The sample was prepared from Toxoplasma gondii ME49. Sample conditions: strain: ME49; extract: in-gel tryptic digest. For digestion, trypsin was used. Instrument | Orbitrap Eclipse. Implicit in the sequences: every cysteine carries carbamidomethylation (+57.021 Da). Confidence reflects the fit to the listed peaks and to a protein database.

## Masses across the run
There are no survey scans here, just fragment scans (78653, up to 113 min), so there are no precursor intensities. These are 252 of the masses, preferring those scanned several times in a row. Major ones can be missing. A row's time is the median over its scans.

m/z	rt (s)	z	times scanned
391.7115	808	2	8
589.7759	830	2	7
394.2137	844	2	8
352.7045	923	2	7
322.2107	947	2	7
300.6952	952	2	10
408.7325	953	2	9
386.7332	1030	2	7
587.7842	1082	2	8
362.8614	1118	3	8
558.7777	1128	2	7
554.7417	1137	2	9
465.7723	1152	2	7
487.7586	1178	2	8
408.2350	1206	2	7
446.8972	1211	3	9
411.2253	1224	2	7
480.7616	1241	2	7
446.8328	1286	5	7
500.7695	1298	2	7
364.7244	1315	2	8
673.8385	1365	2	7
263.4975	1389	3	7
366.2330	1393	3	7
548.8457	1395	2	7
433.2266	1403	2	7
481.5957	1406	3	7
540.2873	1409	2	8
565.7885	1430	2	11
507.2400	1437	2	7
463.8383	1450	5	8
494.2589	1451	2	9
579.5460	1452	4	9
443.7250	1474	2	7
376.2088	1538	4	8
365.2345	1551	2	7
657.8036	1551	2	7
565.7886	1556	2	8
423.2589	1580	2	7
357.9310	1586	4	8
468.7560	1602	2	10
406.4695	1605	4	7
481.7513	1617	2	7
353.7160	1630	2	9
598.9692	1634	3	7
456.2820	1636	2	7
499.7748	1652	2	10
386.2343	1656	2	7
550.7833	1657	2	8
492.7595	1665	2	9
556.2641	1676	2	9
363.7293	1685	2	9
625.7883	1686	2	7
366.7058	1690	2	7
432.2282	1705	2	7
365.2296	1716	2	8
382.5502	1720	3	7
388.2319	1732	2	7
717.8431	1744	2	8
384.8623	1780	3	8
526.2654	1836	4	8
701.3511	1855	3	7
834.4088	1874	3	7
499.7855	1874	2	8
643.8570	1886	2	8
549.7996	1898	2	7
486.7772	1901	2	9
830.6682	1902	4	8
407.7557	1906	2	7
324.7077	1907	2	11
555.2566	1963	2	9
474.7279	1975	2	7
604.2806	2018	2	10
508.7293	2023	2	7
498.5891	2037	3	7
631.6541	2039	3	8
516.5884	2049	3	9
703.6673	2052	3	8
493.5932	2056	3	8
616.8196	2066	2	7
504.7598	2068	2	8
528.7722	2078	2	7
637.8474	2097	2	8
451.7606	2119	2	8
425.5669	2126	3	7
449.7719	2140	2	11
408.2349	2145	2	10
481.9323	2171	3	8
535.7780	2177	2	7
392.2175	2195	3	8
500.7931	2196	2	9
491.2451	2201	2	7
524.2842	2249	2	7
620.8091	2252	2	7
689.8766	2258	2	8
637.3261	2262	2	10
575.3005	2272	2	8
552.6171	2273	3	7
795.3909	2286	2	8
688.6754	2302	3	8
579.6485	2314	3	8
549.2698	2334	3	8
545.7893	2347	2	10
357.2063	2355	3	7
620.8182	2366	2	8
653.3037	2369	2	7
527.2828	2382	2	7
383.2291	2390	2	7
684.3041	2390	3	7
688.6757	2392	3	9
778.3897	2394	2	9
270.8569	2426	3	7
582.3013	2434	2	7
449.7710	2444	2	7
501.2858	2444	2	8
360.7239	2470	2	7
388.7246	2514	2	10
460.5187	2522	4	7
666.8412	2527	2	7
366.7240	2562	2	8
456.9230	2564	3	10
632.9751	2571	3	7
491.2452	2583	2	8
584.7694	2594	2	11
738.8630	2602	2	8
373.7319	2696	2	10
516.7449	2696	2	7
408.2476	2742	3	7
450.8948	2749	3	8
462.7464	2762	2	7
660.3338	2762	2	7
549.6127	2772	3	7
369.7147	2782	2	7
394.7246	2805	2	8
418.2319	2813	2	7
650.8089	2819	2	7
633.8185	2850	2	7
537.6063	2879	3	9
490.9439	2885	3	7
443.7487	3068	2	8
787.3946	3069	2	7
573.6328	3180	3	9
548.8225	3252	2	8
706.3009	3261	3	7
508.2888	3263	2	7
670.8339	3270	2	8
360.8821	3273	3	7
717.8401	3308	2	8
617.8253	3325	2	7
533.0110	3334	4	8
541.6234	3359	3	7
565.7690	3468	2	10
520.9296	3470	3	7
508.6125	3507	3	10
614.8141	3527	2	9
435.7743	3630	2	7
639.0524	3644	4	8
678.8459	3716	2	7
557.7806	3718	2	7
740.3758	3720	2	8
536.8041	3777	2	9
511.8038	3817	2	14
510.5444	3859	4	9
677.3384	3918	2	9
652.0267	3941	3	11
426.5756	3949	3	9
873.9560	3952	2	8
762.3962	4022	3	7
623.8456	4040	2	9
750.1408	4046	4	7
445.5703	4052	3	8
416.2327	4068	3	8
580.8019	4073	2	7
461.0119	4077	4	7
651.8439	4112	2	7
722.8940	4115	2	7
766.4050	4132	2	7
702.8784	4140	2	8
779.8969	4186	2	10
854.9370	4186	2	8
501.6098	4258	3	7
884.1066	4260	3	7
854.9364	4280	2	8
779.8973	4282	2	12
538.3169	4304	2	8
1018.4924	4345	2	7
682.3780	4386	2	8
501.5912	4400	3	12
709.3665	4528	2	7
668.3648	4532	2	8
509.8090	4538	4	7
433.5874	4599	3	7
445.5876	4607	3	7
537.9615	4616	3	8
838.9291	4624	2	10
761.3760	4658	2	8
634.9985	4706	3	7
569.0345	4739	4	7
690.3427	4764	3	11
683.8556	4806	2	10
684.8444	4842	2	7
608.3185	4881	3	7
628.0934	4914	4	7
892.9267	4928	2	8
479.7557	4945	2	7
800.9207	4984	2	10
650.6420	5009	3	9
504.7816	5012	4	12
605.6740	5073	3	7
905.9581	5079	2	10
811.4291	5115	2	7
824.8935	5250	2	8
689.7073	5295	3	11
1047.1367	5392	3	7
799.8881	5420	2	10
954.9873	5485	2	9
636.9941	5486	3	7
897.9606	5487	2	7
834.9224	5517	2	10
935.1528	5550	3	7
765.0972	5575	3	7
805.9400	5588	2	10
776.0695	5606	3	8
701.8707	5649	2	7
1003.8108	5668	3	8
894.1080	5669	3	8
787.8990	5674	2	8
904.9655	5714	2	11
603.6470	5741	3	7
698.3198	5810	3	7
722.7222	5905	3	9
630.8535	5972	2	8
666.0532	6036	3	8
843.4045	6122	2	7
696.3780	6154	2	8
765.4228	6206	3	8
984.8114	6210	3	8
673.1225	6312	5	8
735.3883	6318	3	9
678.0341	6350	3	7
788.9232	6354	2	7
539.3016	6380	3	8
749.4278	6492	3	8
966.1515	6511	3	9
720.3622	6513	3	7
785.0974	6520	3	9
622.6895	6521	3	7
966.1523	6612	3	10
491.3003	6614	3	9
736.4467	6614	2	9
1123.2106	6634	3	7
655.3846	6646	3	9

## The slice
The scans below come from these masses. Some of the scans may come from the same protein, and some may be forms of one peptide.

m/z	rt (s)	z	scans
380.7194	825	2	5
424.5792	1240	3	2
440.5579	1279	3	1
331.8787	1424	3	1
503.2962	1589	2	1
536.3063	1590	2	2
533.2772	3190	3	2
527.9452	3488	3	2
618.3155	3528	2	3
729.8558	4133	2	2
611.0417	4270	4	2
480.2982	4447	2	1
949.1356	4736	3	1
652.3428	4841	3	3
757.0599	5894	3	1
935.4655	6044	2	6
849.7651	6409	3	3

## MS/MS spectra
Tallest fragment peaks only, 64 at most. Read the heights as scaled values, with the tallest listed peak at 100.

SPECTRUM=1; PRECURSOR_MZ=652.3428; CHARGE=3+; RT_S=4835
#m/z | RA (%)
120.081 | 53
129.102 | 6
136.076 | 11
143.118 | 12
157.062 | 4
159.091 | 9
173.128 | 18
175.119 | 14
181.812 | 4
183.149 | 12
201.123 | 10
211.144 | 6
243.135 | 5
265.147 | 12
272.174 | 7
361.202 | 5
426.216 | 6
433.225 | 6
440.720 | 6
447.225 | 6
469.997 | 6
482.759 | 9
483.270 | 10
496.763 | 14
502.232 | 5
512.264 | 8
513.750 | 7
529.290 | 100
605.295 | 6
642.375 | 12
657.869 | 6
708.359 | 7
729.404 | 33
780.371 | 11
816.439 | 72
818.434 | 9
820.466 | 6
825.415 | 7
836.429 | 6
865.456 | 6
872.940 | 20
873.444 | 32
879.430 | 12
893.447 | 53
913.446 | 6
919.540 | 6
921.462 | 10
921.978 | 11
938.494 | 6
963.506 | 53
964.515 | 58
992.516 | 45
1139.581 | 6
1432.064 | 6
Proposed sequence: LPPREDGAGVFSSLPAWR
ID confidence: 99%
Fragment matches: [(175.119, "y_1"), (361.202, "y_2"), (529.290, "y_4"), (265.147, "y_4(2+)"), (642.375, "y_5"), (729.404, "y_6"), (816.439, "y_7"), (963.506, "y_8"), (872.940, "y_16(2+)"), (921.462, "y_17(2+)"), (211.144, "b_2"), (708.359, "b_6"), (836.429, "b_8"), (893.447, "b_9"), (447.225, "b_9(2+)"), (992.516, "b_10"), (496.763, "b_10(2+)"), (1139.581, "b_11"), (512.264, "y_4-NH3"), (605.295, "b_12-NH3(2+)"), (183.149, "a_2"), (865.456, "a_9"), (964.515, "a_10"), (173.128, "SL-CO internal"), (201.123, "SL internal"), (120.081, "F immonium"), (159.091, "W immonium"), (873.444, "y_16(2+)+i")]
Likely interfering peptide: SRPTPIPAVVLTYDVTAR (3+, m/z 652.70): b_8 820.466, y_7 825.415, b_9 919.540, y_8 938.494

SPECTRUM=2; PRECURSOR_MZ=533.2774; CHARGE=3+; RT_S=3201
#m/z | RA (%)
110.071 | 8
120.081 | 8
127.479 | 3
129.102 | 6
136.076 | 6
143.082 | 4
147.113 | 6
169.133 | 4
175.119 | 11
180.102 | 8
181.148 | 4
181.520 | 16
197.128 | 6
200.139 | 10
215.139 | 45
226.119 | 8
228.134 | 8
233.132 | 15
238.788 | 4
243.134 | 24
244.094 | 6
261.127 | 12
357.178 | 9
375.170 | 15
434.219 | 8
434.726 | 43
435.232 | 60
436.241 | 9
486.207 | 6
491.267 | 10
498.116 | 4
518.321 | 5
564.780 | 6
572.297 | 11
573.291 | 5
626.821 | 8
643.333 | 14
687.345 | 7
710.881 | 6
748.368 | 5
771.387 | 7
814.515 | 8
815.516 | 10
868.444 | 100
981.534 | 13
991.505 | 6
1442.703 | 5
Proposed sequence: LENLM[Oxidation]IPQAHPYR
ID confidence: 99%
Fragment matches: [(175.119, "y_1"), (435.232, "y_3"), (572.297, "y_4"), (643.333, "y_5"), (771.387, "y_6"), (868.444, "y_7"), (434.726, "y_7(2+)"), (981.534, "y_8"), (491.267, "y_8(2+)"), (564.780, "y_9(2+)"), (243.134, "b_2"), (357.178, "b_3"), (573.291, "b_10-H2O(2+)"), (215.139, "a_2"), (200.139, "NL-CO internal"), (226.119, "PQ internal"), (228.134, "NL internal"), (233.132, "LM[Oxidation]-CO internal"), (244.094, "EN internal"), (261.127, "LM[Oxidation] internal"), (375.170, "NLM[Oxidation] internal"), (110.071, "H immonium"), (136.076, "Y immonium")]

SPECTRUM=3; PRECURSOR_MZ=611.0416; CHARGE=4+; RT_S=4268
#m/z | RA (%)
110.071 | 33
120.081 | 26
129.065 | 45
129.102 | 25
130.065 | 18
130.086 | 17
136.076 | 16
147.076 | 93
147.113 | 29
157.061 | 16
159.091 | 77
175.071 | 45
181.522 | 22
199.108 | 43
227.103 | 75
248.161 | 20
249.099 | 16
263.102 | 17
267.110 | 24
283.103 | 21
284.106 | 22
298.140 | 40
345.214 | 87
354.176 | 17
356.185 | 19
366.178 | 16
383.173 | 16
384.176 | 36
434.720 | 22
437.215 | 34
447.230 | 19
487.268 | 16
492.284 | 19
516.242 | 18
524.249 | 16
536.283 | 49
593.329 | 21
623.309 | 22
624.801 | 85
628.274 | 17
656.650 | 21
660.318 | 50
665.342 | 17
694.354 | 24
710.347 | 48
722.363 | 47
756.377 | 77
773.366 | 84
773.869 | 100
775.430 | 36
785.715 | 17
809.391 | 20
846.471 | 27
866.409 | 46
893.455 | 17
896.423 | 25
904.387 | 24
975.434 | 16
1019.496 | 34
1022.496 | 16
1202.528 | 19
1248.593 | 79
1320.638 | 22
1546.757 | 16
Proposed sequence: SSGLEHVWPEAPEEHYTFPTK
ID confidence: 99%
Fragment matches: [(147.113, "y_1"), (248.161, "y_2"), (345.214, "y_3"), (492.284, "y_4"), (593.329, "y_5"), (893.455, "y_7"), (447.230, "y_7(2+)"), (1022.496, "y_8"), (1248.593, "y_10"), (624.801, "y_10(2+)"), (660.318, "y_11(2+)"), (773.366, "y_13(2+)"), (866.409, "y_14(2+)"), (656.650, "y_16(3+)"), (175.071, "b_2"), (710.347, "b_7"), (896.423, "b_8"), (975.434, "b_17(2+)"), (129.102, "y_1-H2O"), (130.086, "y_1-NH3"), (157.061, "b_2-H2O"), (147.076, "a_2"), (199.108, "PT internal"), (227.103, "PE internal"), (249.099, "EH-H2O internal"), (267.110, "EH internal"), (298.140, "PEA internal"), (366.178, "EHV internal"), (437.215, "GLEH internal"), (110.071, "H immonium"), (120.081, "F immonium"), (136.076, "Y immonium"), (159.091, "W immonium"), (773.869, "y_13(2+)+i")]

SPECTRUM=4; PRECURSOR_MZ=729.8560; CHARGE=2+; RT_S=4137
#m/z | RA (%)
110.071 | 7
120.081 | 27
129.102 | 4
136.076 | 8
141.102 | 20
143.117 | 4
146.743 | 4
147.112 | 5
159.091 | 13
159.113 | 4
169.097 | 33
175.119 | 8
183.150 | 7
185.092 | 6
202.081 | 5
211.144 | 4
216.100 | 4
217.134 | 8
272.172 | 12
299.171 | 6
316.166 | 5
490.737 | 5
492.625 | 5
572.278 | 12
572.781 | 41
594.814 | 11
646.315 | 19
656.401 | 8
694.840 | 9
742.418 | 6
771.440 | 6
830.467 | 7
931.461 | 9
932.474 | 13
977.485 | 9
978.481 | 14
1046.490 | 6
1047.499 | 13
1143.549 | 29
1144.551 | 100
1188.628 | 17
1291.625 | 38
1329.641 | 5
Proposed sequence: APFPDCDATLVPR
ID confidence: 99%
Fragment matches: [(175.119, "y_1"), (272.172, "y_2"), (656.401, "y_6"), (771.440, "y_7"), (931.461, "y_8"), (1046.490, "y_9"), (1143.549, "y_10"), (572.278, "y_10(2+)"), (169.097, "b_2"), (316.166, "b_3"), (141.102, "a_2"), (120.081, "F immonium")]

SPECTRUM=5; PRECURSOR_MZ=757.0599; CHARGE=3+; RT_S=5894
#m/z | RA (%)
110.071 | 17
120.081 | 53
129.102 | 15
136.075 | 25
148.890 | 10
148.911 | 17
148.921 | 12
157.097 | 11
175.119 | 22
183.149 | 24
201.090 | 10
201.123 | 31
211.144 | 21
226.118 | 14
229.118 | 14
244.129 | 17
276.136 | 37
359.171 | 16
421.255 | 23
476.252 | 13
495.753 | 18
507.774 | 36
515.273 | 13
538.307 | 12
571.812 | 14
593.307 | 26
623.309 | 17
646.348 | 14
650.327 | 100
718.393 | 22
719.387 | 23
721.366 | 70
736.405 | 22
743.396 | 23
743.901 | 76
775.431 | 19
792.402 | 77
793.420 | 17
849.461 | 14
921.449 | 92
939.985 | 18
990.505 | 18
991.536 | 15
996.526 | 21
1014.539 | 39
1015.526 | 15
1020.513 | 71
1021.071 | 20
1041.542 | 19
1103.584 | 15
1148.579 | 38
Proposed sequence: FQTVFLGQSIQVEAAGGDFVR
ID confidence: 99%
Fragment matches: [(175.119, "y_1"), (421.255, "y_3"), (593.307, "y_5"), (650.327, "y_6"), (721.366, "y_7"), (792.402, "y_8"), (921.449, "y_9"), (1020.513, "y_10"), (1148.579, "y_11"), (276.136, "b_2"), (476.252, "b_4"), (736.405, "b_6"), (793.420, "b_7"), (359.171, "b_3-H2O"), (718.393, "b_6-H2O"), (719.387, "b_6-NH3"), (990.505, "b_9-H2O"), (1103.584, "b_10-H2O"), (201.090, "EA internal"), (201.123, "TV internal"), (229.118, "VE internal"), (120.081, "F immonium")]

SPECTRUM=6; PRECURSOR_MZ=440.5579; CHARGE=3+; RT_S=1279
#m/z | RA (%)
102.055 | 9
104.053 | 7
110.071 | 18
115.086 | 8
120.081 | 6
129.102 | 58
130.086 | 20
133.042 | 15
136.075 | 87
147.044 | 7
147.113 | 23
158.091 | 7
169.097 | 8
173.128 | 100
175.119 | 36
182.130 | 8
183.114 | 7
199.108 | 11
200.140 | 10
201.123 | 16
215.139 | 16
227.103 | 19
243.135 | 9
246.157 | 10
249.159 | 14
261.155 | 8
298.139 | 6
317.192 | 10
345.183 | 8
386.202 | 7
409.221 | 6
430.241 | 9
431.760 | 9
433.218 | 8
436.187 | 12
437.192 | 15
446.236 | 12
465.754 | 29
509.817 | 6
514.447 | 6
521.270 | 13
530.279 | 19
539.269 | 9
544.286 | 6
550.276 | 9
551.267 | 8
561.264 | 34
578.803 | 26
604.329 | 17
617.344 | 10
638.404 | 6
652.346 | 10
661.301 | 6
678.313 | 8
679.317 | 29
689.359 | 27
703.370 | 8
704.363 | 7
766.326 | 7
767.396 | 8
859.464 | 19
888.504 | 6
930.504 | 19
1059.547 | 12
Proposed sequence: YPEAGLKDEAAR
ID confidence: 99%
Fragment matches: [(175.119, "y_1"), (246.157, "y_2"), (317.192, "y_3"), (446.236, "y_4"), (561.264, "y_5"), (689.359, "y_6"), (345.183, "y_6(2+)"), (859.464, "y_8"), (930.504, "y_9"), (465.754, "y_9(2+)"), (1059.547, "y_10"), (530.279, "y_10(2+)"), (578.803, "y_11(2+)"), (386.202, "y_11(3+)"), (158.091, "y_1-NH3"), (521.270, "y_10-H2O(2+)"), (298.139, "PEA internal"), (102.055, "E immonium"), (136.075, "Y immonium")]

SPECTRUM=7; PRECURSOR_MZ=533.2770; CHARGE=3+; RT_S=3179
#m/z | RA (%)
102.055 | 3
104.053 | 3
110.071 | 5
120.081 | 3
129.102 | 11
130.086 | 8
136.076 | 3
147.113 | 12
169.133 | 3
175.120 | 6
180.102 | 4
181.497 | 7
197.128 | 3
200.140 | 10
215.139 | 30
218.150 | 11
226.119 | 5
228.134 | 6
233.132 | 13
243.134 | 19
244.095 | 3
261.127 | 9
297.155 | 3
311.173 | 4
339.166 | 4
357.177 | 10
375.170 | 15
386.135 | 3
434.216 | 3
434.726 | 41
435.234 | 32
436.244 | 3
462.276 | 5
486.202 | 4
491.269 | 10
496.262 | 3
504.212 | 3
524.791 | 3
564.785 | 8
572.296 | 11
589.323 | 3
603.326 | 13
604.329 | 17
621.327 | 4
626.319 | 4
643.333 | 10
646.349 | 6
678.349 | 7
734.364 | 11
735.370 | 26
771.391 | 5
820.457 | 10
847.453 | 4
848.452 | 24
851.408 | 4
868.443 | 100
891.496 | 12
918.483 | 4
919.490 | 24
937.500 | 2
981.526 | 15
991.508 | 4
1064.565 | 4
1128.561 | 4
The same precursor as scan 2 and at about the same time. The peaks in common include that scan's y_4, y_5, y_6, y_7, y_7(2+), y_8, y_8(2+) and y_9(2+).
Proposed sequence: LENLM[Oxidation]IPQAHPYR
ID confidence: 99%
Fragment matches: [(175.120, "y_1"), (435.234, "y_3"), (572.296, "y_4"), (643.333, "y_5"), (771.391, "y_6"), (868.443, "y_7"), (434.726, "y_7(2+)"), (981.526, "y_8"), (491.269, "y_8(2+)"), (1128.561, "y_9"), (564.785, "y_9(2+)"), (621.327, "y_10(2+)"), (678.349, "y_11(2+)"), (243.134, "b_2"), (357.177, "b_3"), (1064.565, "y_9-CH4SO"), (646.349, "y_11-CH4SO(2+)"), (734.364, "y_12-NH3(2+)"), (339.166, "b_3-H2O"), (891.496, "b_8-CH4SO"), (215.139, "a_2"), (200.140, "NL-CO internal"), (226.119, "PQ internal"), (228.134, "NL internal"), (233.132, "LM[Oxidation]-CO internal"), (244.095, "EN internal"), (261.127, "LM[Oxidation] internal"), (297.155, "PQA internal"), (375.170, "NLM[Oxidation] internal"), (434.216, "PQAH internal"), (504.212, "ENLM[Oxidation] internal"), (102.055, "E immonium"), (104.053, "M immonium"), (110.071, "H immonium"), (136.076, "Y immonium")]
Likely interfering peptide: RLFADMLAK (2+, m/z 532.80): y_1 147.113, y_2 218.150, y_4 462.276, b_5 603.326, b_7 847.453, b_8 918.483

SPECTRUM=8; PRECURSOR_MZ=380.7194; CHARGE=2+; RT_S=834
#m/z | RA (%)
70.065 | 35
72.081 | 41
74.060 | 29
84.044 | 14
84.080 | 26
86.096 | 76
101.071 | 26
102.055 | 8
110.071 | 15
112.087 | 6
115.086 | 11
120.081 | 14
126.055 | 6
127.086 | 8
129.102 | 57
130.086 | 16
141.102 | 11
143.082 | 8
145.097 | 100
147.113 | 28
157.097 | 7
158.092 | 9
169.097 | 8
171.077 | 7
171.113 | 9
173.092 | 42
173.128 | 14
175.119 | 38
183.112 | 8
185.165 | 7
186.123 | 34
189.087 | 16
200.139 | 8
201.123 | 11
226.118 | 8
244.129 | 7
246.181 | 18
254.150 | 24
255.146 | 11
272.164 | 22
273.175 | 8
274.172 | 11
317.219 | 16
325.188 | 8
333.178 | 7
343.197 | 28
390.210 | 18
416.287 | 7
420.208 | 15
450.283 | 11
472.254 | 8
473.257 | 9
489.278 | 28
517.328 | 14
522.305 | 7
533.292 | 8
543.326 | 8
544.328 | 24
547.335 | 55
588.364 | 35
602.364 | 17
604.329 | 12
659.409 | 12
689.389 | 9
Proposed sequence: ASLVQSR
ID confidence: 95%
Fragment matches: [(175.119, "y_1"), (390.210, "y_3"), (489.278, "y_4"), (602.364, "y_5"), (689.389, "y_6"), (272.164, "b_3"), (158.092, "y_1-NH3"), (472.254, "y_4-NH3"), (254.150, "b_3-H2O"), (72.081, "V immonium"), (84.044, "Q-NH3 immonium"), (86.096, "L/I immonium"), (101.071, "Q immonium"), (112.087, "R-NH3 immonium")]
Likely interfering peptide: GVAISGEK (2+, m/z 380.71): y_1 147.113, b_2 157.097, y_3 333.178, y_4 420.208, y_5 533.292, y_6 604.329

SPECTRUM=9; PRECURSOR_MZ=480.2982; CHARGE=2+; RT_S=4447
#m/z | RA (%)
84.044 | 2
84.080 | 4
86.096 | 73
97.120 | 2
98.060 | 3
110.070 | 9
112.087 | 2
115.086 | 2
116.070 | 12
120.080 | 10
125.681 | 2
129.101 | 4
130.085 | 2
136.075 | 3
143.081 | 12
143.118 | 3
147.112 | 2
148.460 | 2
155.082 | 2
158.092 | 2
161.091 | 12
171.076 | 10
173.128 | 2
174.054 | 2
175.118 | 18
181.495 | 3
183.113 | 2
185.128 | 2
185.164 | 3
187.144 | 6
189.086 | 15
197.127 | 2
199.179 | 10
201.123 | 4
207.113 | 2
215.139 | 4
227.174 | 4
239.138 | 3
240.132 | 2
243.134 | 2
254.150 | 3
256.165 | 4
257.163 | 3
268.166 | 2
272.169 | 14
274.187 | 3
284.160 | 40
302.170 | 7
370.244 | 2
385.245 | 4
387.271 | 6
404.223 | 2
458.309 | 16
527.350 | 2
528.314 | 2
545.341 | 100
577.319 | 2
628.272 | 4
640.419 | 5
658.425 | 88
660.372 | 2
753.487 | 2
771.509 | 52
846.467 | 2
Proposed sequence: STLLSALVR
ID confidence: 99%
Fragment matches: [(175.118, "y_1"), (274.187, "y_2"), (387.271, "y_3"), (458.309, "y_4"), (545.341, "y_5"), (658.425, "y_6"), (771.509, "y_7"), (189.086, "b_2"), (302.170, "b_3"), (158.092, "y_1-NH3"), (257.163, "y_2-NH3"), (370.244, "y_3-NH3"), (528.314, "y_5-NH3"), (640.419, "y_6-H2O"), (171.076, "b_2-H2O"), (284.160, "b_3-H2O"), (161.091, "a_2"), (173.128, "LS-CO internal"), (183.113, "LS-H2O internal"), (185.128, "AL internal"), (187.144, "TL-CO internal"), (197.127, "TL-H2O internal"), (199.179, "LL-CO internal"), (201.123, "LS internal"), (215.139, "TL internal"), (227.174, "LL internal"), (385.245, "LLSA internal"), (86.096, "L/I immonium"), (112.087, "R-NH3 immonium")]

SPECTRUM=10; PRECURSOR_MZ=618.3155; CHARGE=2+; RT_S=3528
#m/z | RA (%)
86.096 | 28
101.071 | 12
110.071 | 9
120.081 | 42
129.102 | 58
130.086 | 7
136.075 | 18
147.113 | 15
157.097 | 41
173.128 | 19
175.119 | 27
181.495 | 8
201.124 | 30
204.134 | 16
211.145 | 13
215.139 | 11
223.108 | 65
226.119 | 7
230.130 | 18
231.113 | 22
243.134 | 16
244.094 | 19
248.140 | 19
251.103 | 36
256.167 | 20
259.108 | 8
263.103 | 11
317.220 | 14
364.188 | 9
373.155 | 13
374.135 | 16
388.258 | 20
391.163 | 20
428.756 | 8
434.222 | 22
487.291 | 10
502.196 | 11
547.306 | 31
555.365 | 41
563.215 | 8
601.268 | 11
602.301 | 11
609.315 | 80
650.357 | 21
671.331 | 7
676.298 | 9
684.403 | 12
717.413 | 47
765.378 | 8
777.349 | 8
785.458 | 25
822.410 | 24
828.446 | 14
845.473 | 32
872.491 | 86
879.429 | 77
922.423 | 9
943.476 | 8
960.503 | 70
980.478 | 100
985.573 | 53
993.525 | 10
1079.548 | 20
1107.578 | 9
Proposed sequence: GVVTGGDFDALGK
ID confidence: 99%
Fragment matches: [(147.113, "y_1"), (204.134, "y_2"), (317.220, "y_3"), (388.258, "y_4"), (650.357, "y_6"), (765.378, "y_7"), (822.410, "y_8"), (879.429, "y_9"), (980.478, "y_10"), (1079.548, "y_11"), (157.097, "b_2"), (256.167, "b_3"), (130.086, "y_1-NH3"), (129.102, "a_2"), (609.315, "precursor-H2O(2+)"), (86.096, "L/I immonium"), (120.081, "F immonium")]

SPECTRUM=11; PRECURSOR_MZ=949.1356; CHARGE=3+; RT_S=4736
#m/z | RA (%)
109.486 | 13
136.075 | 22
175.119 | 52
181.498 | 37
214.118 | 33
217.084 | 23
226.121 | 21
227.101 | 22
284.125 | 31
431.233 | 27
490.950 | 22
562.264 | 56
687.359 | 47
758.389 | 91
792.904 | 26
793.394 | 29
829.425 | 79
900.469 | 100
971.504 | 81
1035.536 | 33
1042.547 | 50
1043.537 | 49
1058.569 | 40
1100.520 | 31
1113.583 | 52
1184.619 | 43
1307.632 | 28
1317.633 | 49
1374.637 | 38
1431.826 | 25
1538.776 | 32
Proposed sequence: VNYNAPVLYGTDPEGAAAAAAAAQQQQR
ID confidence: 90%
Fragment matches: [(175.119, "y_1"), (431.233, "y_3"), (687.359, "y_5"), (829.425, "y_7"), (900.469, "y_8"), (971.504, "y_9"), (1042.547, "y_10"), (1113.583, "y_11"), (1184.619, "y_12"), (1538.776, "y_16"), (214.118, "b_2"), (562.264, "b_5"), (758.389, "b_7"), (1307.632, "b_12"), (217.084, "TD internal"), (227.101, "PE internal"), (284.125, "PEG internal"), (136.075, "Y immonium")]

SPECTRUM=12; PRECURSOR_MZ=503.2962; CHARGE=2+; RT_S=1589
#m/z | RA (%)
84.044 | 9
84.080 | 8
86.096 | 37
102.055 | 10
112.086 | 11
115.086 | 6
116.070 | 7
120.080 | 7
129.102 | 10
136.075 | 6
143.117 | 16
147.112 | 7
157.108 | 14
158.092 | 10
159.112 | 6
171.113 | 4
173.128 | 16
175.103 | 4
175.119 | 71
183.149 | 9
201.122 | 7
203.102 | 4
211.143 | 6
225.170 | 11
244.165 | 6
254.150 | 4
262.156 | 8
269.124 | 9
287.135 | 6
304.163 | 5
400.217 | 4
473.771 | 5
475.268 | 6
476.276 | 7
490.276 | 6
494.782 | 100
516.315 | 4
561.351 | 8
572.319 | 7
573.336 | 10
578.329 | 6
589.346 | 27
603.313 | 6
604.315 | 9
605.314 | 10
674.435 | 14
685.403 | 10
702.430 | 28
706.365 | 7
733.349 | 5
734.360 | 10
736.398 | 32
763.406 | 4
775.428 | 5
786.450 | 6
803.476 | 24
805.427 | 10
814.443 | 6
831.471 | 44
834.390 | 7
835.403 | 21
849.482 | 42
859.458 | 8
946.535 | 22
Proposed sequence: RLGVIYER
ID confidence: 85%
Other contenders: RLGVYIER, probability 10%
Fragment matches for the first candidate: [(175.119, "y_1"), (304.163, "y_2"), (736.398, "y_6"), (849.482, "y_7"), (702.430, "b_6"), (831.471, "b_7"), (157.108, "y_1-H2O"), (158.092, "y_1-NH3"), (287.135, "y_2-NH3"), (685.403, "b_6-NH3"), (814.443, "b_7-NH3"), (674.435, "a_6"), (803.476, "a_7"), (494.782, "precursor-NH3(2+)"), (143.117, "LG-CO internal"), (171.113, "LG internal"), (84.044, "E-H2O immonium"), (86.096, "L/I immonium"), (102.055, "E immonium"), (112.086, "R-NH3 immonium"), (136.075, "Y immonium")]

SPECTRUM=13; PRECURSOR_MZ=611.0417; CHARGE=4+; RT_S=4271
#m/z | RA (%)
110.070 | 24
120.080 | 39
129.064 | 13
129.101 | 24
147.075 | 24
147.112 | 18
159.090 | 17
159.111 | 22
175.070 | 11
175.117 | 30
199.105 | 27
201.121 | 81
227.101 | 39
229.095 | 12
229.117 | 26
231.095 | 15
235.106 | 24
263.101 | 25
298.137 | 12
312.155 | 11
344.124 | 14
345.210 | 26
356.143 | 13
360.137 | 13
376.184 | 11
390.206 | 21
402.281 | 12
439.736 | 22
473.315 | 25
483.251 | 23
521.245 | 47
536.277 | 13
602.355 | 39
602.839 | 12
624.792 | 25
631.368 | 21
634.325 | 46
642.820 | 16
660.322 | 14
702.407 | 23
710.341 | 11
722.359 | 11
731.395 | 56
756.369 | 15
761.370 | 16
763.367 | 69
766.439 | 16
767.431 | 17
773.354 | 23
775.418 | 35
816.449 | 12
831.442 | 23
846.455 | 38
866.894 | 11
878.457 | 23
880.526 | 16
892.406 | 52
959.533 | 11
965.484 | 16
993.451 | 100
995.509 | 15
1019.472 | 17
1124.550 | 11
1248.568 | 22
Same precursor as scan 3 and at about the same time. Recurring here: that scan's b_2, b_7, y_1, y_3, y_10, y_10(2+) and y_13(2+).
Proposed sequence: SSGLEHVWPEAPEEHYTFPTK
ID confidence: 90%
Fragment matches: [(147.112, "y_1"), (345.210, "y_3"), (1248.568, "y_10"), (624.792, "y_10(2+)"), (773.354, "y_13(2+)"), (175.070, "b_2"), (710.341, "b_7"), (129.101, "y_1-H2O"), (147.075, "a_2"), (110.070, "H immonium"), (120.080, "F immonium"), (159.090, "W immonium")]

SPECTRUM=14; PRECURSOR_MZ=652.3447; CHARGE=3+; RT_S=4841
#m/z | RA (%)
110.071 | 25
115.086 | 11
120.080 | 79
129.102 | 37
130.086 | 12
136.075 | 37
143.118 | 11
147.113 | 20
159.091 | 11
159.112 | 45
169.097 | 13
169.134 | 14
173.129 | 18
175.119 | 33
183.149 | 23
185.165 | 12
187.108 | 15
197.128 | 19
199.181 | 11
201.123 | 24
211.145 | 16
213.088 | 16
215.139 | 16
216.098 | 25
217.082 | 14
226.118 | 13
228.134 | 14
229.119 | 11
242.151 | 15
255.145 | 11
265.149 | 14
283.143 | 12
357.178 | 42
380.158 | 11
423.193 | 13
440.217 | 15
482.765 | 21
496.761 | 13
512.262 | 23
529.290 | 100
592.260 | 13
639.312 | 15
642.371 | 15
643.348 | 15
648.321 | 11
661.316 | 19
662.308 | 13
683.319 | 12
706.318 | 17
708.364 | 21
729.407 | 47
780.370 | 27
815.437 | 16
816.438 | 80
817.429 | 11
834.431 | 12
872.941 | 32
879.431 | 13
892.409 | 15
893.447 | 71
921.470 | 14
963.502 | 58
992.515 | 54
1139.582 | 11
The same precursor as scan 1 and at about the same time. Shared peaks include scan 1's y_4, y_4(2+), y_5, y_6, y_7, y_8, y_16(2+) and y_17(2+).
Proposed sequence: LPPREDGAGVFSSLPAWR
ID confidence: 99%
Fragment matches: [(175.119, "y_1"), (529.290, "y_4"), (265.149, "y_4(2+)"), (642.371, "y_5"), (729.407, "y_6"), (816.438, "y_7"), (963.502, "y_8"), (872.941, "y_16(2+)"), (921.470, "y_17(2+)"), (211.145, "b_2"), (708.364, "b_6"), (893.447, "b_9"), (992.515, "b_10"), (496.761, "b_10(2+)"), (1139.582, "b_11"), (512.262, "y_4-NH3"), (648.321, "b_13-H2O(2+)"), (183.149, "a_2"), (169.097, "PA internal"), (173.129, "SL-CO internal"), (201.123, "SL internal"), (228.134, "AGV internal"), (120.080, "F immonium"), (159.091, "W immonium")]

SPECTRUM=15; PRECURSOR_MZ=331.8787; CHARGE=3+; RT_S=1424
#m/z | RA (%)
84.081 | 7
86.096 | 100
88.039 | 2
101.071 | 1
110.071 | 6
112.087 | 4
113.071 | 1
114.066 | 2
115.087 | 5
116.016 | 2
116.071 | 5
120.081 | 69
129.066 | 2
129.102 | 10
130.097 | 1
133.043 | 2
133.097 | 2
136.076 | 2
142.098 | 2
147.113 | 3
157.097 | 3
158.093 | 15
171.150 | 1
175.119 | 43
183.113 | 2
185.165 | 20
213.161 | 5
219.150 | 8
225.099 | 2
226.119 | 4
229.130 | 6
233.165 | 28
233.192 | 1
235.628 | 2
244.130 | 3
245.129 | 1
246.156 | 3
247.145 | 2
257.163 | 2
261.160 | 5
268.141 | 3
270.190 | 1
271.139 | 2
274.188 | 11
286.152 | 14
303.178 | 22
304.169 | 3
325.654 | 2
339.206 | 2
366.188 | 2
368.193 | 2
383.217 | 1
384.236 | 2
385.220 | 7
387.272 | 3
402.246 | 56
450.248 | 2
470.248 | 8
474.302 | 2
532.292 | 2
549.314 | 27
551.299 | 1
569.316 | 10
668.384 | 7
Proposed sequence: IVIVVSHAR
ID confidence: 99%
Fragment matches: [(175.119, "y_1"), (246.156, "y_2"), (383.217, "y_3"), (470.248, "y_4"), (235.628, "y_4(2+)"), (569.316, "y_5"), (668.384, "y_6"), (261.160, "y_7(3+)"), (213.161, "b_2"), (158.093, "y_1-NH3"), (229.130, "y_2-NH3"), (366.188, "y_3-NH3"), (185.165, "a_2"), (86.096, "L/I immonium"), (110.071, "H immonium"), (112.087, "R-NH3 immonium")]

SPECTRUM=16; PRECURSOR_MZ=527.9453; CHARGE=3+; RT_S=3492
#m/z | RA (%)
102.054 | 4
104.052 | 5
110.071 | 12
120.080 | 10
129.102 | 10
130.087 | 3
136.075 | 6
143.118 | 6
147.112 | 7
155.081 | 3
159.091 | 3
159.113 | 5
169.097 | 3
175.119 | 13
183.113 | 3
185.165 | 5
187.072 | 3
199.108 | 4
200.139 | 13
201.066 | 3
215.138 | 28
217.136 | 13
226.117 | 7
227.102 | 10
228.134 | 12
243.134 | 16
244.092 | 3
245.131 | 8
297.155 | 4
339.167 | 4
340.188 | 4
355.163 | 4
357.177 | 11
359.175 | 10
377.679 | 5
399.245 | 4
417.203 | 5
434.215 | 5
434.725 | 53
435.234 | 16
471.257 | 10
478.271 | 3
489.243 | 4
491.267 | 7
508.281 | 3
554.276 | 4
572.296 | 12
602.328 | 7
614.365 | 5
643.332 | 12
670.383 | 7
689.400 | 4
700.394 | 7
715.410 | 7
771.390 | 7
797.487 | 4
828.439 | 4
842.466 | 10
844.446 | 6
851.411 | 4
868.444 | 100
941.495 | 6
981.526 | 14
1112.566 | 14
Relative to scan 7, this peptide measures about 16.00 Da lighter. The peaks in common include that scan's y_3, y_4, y_5, y_6, y_7, y_7(2+), y_8 and y_8(2+). Moved by the same mass: scan 7's y_9 to 1112.566.
Proposed sequence: LENLMIPQAHPYR
ID confidence: 99%
Fragment matches: [(175.119, "y_1"), (435.234, "y_3"), (572.296, "y_4"), (643.332, "y_5"), (771.390, "y_6"), (868.444, "y_7"), (434.725, "y_7(2+)"), (981.526, "y_8"), (491.267, "y_8(2+)"), (1112.566, "y_9"), (243.134, "b_2"), (357.177, "b_3"), (851.411, "y_7-NH3"), (339.167, "b_3-H2O"), (215.138, "a_2"), (200.139, "NL-CO internal"), (217.136, "LM-CO internal"), (226.117, "PQ internal"), (228.134, "NL internal"), (244.092, "EN internal"), (245.131, "LM internal"), (297.155, "PQA internal"), (359.175, "NLM internal"), (434.215, "PQAH internal"), (102.054, "E immonium"), (104.052, "M immonium"), (110.071, "H immonium"), (136.075, "Y immonium")]

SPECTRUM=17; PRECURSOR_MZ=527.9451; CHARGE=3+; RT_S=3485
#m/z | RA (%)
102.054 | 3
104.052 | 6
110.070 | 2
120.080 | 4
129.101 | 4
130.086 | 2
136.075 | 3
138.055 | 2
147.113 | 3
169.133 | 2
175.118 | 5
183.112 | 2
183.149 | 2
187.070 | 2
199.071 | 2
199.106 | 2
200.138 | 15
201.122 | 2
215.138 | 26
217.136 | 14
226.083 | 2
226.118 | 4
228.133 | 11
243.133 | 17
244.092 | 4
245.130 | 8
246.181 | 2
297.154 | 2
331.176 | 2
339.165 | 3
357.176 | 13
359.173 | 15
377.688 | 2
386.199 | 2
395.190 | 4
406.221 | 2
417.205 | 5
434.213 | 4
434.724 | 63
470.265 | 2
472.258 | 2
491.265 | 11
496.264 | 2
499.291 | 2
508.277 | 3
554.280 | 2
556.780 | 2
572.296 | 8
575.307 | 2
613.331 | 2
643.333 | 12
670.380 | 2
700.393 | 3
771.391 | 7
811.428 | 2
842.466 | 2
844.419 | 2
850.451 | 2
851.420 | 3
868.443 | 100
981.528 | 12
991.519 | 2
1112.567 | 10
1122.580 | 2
The same precursor as scan 16 and at about the same time. The peaks in common include scan 16's y_4, y_5, y_6, y_7, y_7(2+), y_8, y_8(2+) and y_9.
Proposed sequence: LENLMIPQAHPYR
ID confidence: 99%
Fragment matches: [(175.118, "y_1"), (572.296, "y_4"), (643.333, "y_5"), (771.391, "y_6"), (386.199, "y_6(2+)"), (868.443, "y_7"), (434.724, "y_7(2+)"), (981.528, "y_8"), (491.265, "y_8(2+)"), (1112.567, "y_9"), (556.780, "y_9(2+)"), (613.331, "y_10(2+)"), (243.133, "b_2"), (357.176, "b_3"), (470.265, "b_4"), (811.428, "b_7"), (554.280, "y_4-H2O"), (377.688, "y_6-NH3(2+)"), (851.420, "y_7-NH3"), (339.165, "b_3-H2O"), (215.138, "a_2"), (200.138, "NL-CO internal"), (217.136, "LM-CO internal"), (226.083, "EN-H2O internal"), (226.118, "PQ internal"), (228.133, "NL internal"), (244.092, "EN internal"), (245.130, "LM internal"), (297.154, "PQA internal"), (359.173, "NLM internal"), (434.213, "PQAH internal"), (472.258, "NLMI internal"), (102.054, "E immonium"), (104.052, "M immonium"), (110.070, "H immonium"), (136.075, "Y immonium")]

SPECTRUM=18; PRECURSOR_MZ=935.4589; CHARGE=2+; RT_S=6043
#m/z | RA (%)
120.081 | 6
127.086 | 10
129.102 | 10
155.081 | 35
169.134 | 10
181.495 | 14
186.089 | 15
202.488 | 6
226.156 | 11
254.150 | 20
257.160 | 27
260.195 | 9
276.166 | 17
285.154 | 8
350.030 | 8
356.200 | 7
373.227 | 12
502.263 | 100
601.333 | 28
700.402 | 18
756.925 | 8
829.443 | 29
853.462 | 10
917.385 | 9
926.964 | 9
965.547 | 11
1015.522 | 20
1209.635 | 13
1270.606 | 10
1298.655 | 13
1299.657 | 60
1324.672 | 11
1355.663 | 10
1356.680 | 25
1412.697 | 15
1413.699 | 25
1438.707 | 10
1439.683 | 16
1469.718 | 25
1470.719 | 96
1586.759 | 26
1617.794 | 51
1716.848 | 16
Proposed sequence: NEGRREEEVVDVGEPR
ID confidence: 55%
Fragment matches: [(1413.699, "y_12"), (1412.697, "b_12"), (1469.718, "b_13")]
Likely interfering peptide: GPVFGGGPWWEVVPETR (2+, m/z 935.46): b_2 155.081, b_3 254.150, y_2 276.166, y_4 502.263, y_5 601.333, y_6 700.402, y_7 829.443, y_8 1015.522, y_10 1298.655

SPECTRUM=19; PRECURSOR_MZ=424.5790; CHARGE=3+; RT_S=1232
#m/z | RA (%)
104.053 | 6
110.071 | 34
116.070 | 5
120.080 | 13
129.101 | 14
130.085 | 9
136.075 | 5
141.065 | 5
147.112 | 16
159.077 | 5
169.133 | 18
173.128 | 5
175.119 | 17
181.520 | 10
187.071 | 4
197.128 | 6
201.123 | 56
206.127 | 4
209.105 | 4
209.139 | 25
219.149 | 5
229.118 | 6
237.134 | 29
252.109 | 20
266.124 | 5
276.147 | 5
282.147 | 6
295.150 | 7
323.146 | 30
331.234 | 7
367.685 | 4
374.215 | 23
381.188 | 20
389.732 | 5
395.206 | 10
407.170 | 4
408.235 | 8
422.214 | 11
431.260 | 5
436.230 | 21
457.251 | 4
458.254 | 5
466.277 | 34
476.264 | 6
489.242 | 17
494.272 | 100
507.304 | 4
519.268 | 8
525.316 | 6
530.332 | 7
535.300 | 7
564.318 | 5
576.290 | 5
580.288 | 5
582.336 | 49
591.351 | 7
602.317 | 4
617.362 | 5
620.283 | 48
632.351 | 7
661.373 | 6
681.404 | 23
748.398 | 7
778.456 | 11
Proposed sequence: HVSGLPVGGHAIK
ID confidence: 99%
Fragment matches: [(147.112, "y_1"), (331.234, "y_3"), (525.316, "y_5"), (582.336, "y_6"), (681.404, "y_7"), (778.456, "y_8"), (389.732, "y_8(2+)"), (237.134, "b_2"), (381.188, "b_4"), (494.272, "b_5"), (374.215, "b_8(2+)"), (129.101, "y_1-H2O"), (130.085, "y_1-NH3"), (476.264, "b_5-H2O"), (209.139, "a_2"), (466.277, "a_5"), (169.133, "PV-CO internal"), (197.128, "PV internal"), (209.105, "HA internal"), (252.109, "GGH internal"), (266.124, "GHA internal"), (323.146, "GGHA internal"), (519.268, "PVGGHA internal"), (110.071, "H immonium")]

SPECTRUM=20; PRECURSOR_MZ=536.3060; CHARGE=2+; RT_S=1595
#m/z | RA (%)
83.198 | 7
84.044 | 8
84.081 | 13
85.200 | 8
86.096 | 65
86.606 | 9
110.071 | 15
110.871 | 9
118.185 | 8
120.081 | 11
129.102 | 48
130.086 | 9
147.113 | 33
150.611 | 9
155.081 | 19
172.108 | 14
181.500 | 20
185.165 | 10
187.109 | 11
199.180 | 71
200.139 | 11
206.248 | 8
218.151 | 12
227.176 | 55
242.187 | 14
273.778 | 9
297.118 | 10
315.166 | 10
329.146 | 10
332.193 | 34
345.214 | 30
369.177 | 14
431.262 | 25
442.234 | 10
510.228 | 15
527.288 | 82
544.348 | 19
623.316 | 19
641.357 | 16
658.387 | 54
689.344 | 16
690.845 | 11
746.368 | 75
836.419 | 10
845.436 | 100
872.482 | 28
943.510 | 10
Proposed sequence: LLVGSEQPTK
ID confidence: 99%
Fragment matches: [(147.113, "y_1"), (345.214, "y_3"), (689.344, "y_6"), (746.368, "y_7"), (845.436, "y_8"), (227.176, "b_2"), (129.102, "y_1-H2O"), (130.086, "y_1-NH3"), (199.180, "a_2"), (84.044, "E-H2O immonium"), (84.081, "K-NH3 immonium"), (86.096, "L/I immonium")]

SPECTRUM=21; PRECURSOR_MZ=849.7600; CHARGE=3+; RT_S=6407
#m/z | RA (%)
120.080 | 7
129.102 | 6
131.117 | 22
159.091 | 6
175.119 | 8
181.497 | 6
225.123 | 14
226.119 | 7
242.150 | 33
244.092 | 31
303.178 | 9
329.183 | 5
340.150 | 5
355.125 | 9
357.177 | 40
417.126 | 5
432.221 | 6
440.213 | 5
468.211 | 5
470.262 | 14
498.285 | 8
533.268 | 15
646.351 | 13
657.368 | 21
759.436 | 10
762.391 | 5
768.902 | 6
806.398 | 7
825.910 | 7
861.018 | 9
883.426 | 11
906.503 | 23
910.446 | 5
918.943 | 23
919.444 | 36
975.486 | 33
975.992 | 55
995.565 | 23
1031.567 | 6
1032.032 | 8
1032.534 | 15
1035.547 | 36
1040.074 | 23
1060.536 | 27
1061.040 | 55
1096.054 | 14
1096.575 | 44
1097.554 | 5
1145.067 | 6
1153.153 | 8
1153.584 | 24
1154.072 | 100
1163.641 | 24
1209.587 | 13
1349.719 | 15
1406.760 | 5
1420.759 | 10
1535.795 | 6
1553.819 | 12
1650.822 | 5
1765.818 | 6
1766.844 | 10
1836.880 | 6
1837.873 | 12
Proposed sequence: LQDAGLLADDDAWKEFLLTEGAR
ID confidence: 99%
Fragment matches: [(175.119, "y_1"), (303.178, "y_3"), (432.221, "y_4"), (533.268, "y_5"), (646.351, "y_6"), (759.436, "y_7"), (906.503, "y_8"), (1035.547, "y_9"), (1163.641, "y_10"), (1349.719, "y_11"), (1420.759, "y_12"), (1535.795, "y_13"), (1650.822, "y_14"), (825.910, "y_14(2+)"), (883.426, "y_15(2+)"), (1836.880, "y_16"), (918.943, "y_16(2+)"), (975.486, "y_17(2+)"), (1032.032, "y_18(2+)"), (1060.536, "y_19(2+)"), (1096.054, "y_20(2+)"), (242.150, "b_2"), (357.177, "b_3"), (1145.067, "y_21-NH3(2+)"), (225.123, "b_2-NH3"), (340.150, "b_3-NH3"), (468.211, "b_5-NH3"), (329.183, "a_3"), (244.092, "QD internal"), (417.126, "ADDD internal"), (120.080, "F immonium"), (159.091, "W immonium"), (919.444, "y_16(2+)+i"), (975.992, "y_17(2+)+i"), (1032.534, "y_18(2+)+i"), (1061.040, "y_19(2+)+i"), (1837.873, "y_16+i")]

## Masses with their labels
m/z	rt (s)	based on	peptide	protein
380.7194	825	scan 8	ASLVQSR	ATP-binding cassette sub-family F member 1 (A0A125YVQ4)
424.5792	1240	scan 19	HVSGLPVGGHAIK	Cathepsin B (A0A125YP92)
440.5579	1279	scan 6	YPEAGLKDEAAR	ATP-binding cassette sub-family F member 1 (A0A125YVQ4)
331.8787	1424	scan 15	IVIVVSHAR	ATP-binding cassette sub-family F member 1 (A0A125YVQ4)
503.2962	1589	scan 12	RLGVIYER	ATP-binding cassette sub-family F member 1 (A0A125YVQ4)
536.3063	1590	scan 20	LLVGSEQPTK	ATP-binding cassette sub-family F member 1 (A0A125YVQ4)
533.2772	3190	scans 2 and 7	LENLM[Oxidation]IPQAHPYR	N-acyl-phosphatidylethanolamine-hydrolyzing phospholipase D family protein (A0A125YX08)
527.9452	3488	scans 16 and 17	LENLMIPQAHPYR	N-acyl-phosphatidylethanolamine-hydrolyzing phospholipase D family protein (A0A125YX08)
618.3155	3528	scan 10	GVVTGGDFDALGK	Cathepsin B (A0A125YP92)
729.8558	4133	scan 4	APFPDCDATLVPR	Cathepsin B (A0A125YP92)
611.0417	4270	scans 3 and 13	SSGLEHVWPEAPEEHYTFPTK	N-acyl-phosphatidylethanolamine-hydrolyzing phospholipase D family protein (A0A125YX08)
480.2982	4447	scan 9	STLLSALVR	ATP-binding cassette sub-family F member 1 (A0A125YVQ4)
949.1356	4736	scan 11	VNYNAPVLYGTDPEGAAAAAAAAQQQQR	ATP-binding cassette sub-family F member 1 (A0A125YVQ4)
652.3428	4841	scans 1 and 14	LPPREDGAGVFSSLPAWR	N-acyl-phosphatidylethanolamine-hydrolyzing phospholipase D family protein (A0A125YX08)
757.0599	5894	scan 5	FQTVFLGQSIQVEAAGGDFVR	N-acyl-phosphatidylethanolamine-hydrolyzing phospholipase D family protein (A0A125YX08)
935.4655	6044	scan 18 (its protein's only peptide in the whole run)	NEGRREEEVVDVGEPR (uncertain)	PH domain-containing protein (S8F4Y0), if the peptide is right (rests on one peptide)
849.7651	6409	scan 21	LQDAGLLADDDAWKEFLLTEGAR	N-acyl-phosphatidylethanolamine-hydrolyzing phospholipase D family protein (A0A125YX08)

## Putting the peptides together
- Scans 1, 2, 3, 5, 7, 13, 14, 16, 17 and 21: 5 peptides of N-acyl-phosphatidylethanolamine-hydrolyzing phospholipase D family protein (TGME49_320490, A0A125YX08). These scans cover residues 993-1005, 1019-1062, 1066-1086 and 1096-1113 of its 1134 residues.
- Scans 4, 10 and 19: 3 peptides of Cathepsin B (TGME49_249670, A0A125YP92). These scans cover residues 366-378, 396-408 and 478-490 of its 572 residues.
- Scans 6, 8, 9, 11, 12, 15 and 20: 7 peptides of ATP-binding cassette sub-family F member 1 (TGME49_318710, A0A125YVQ4). These scans cover residues 154-181, 261-269, 329-336, 431-439, 506-512, 631-640 and 676-687 of its 811 residues.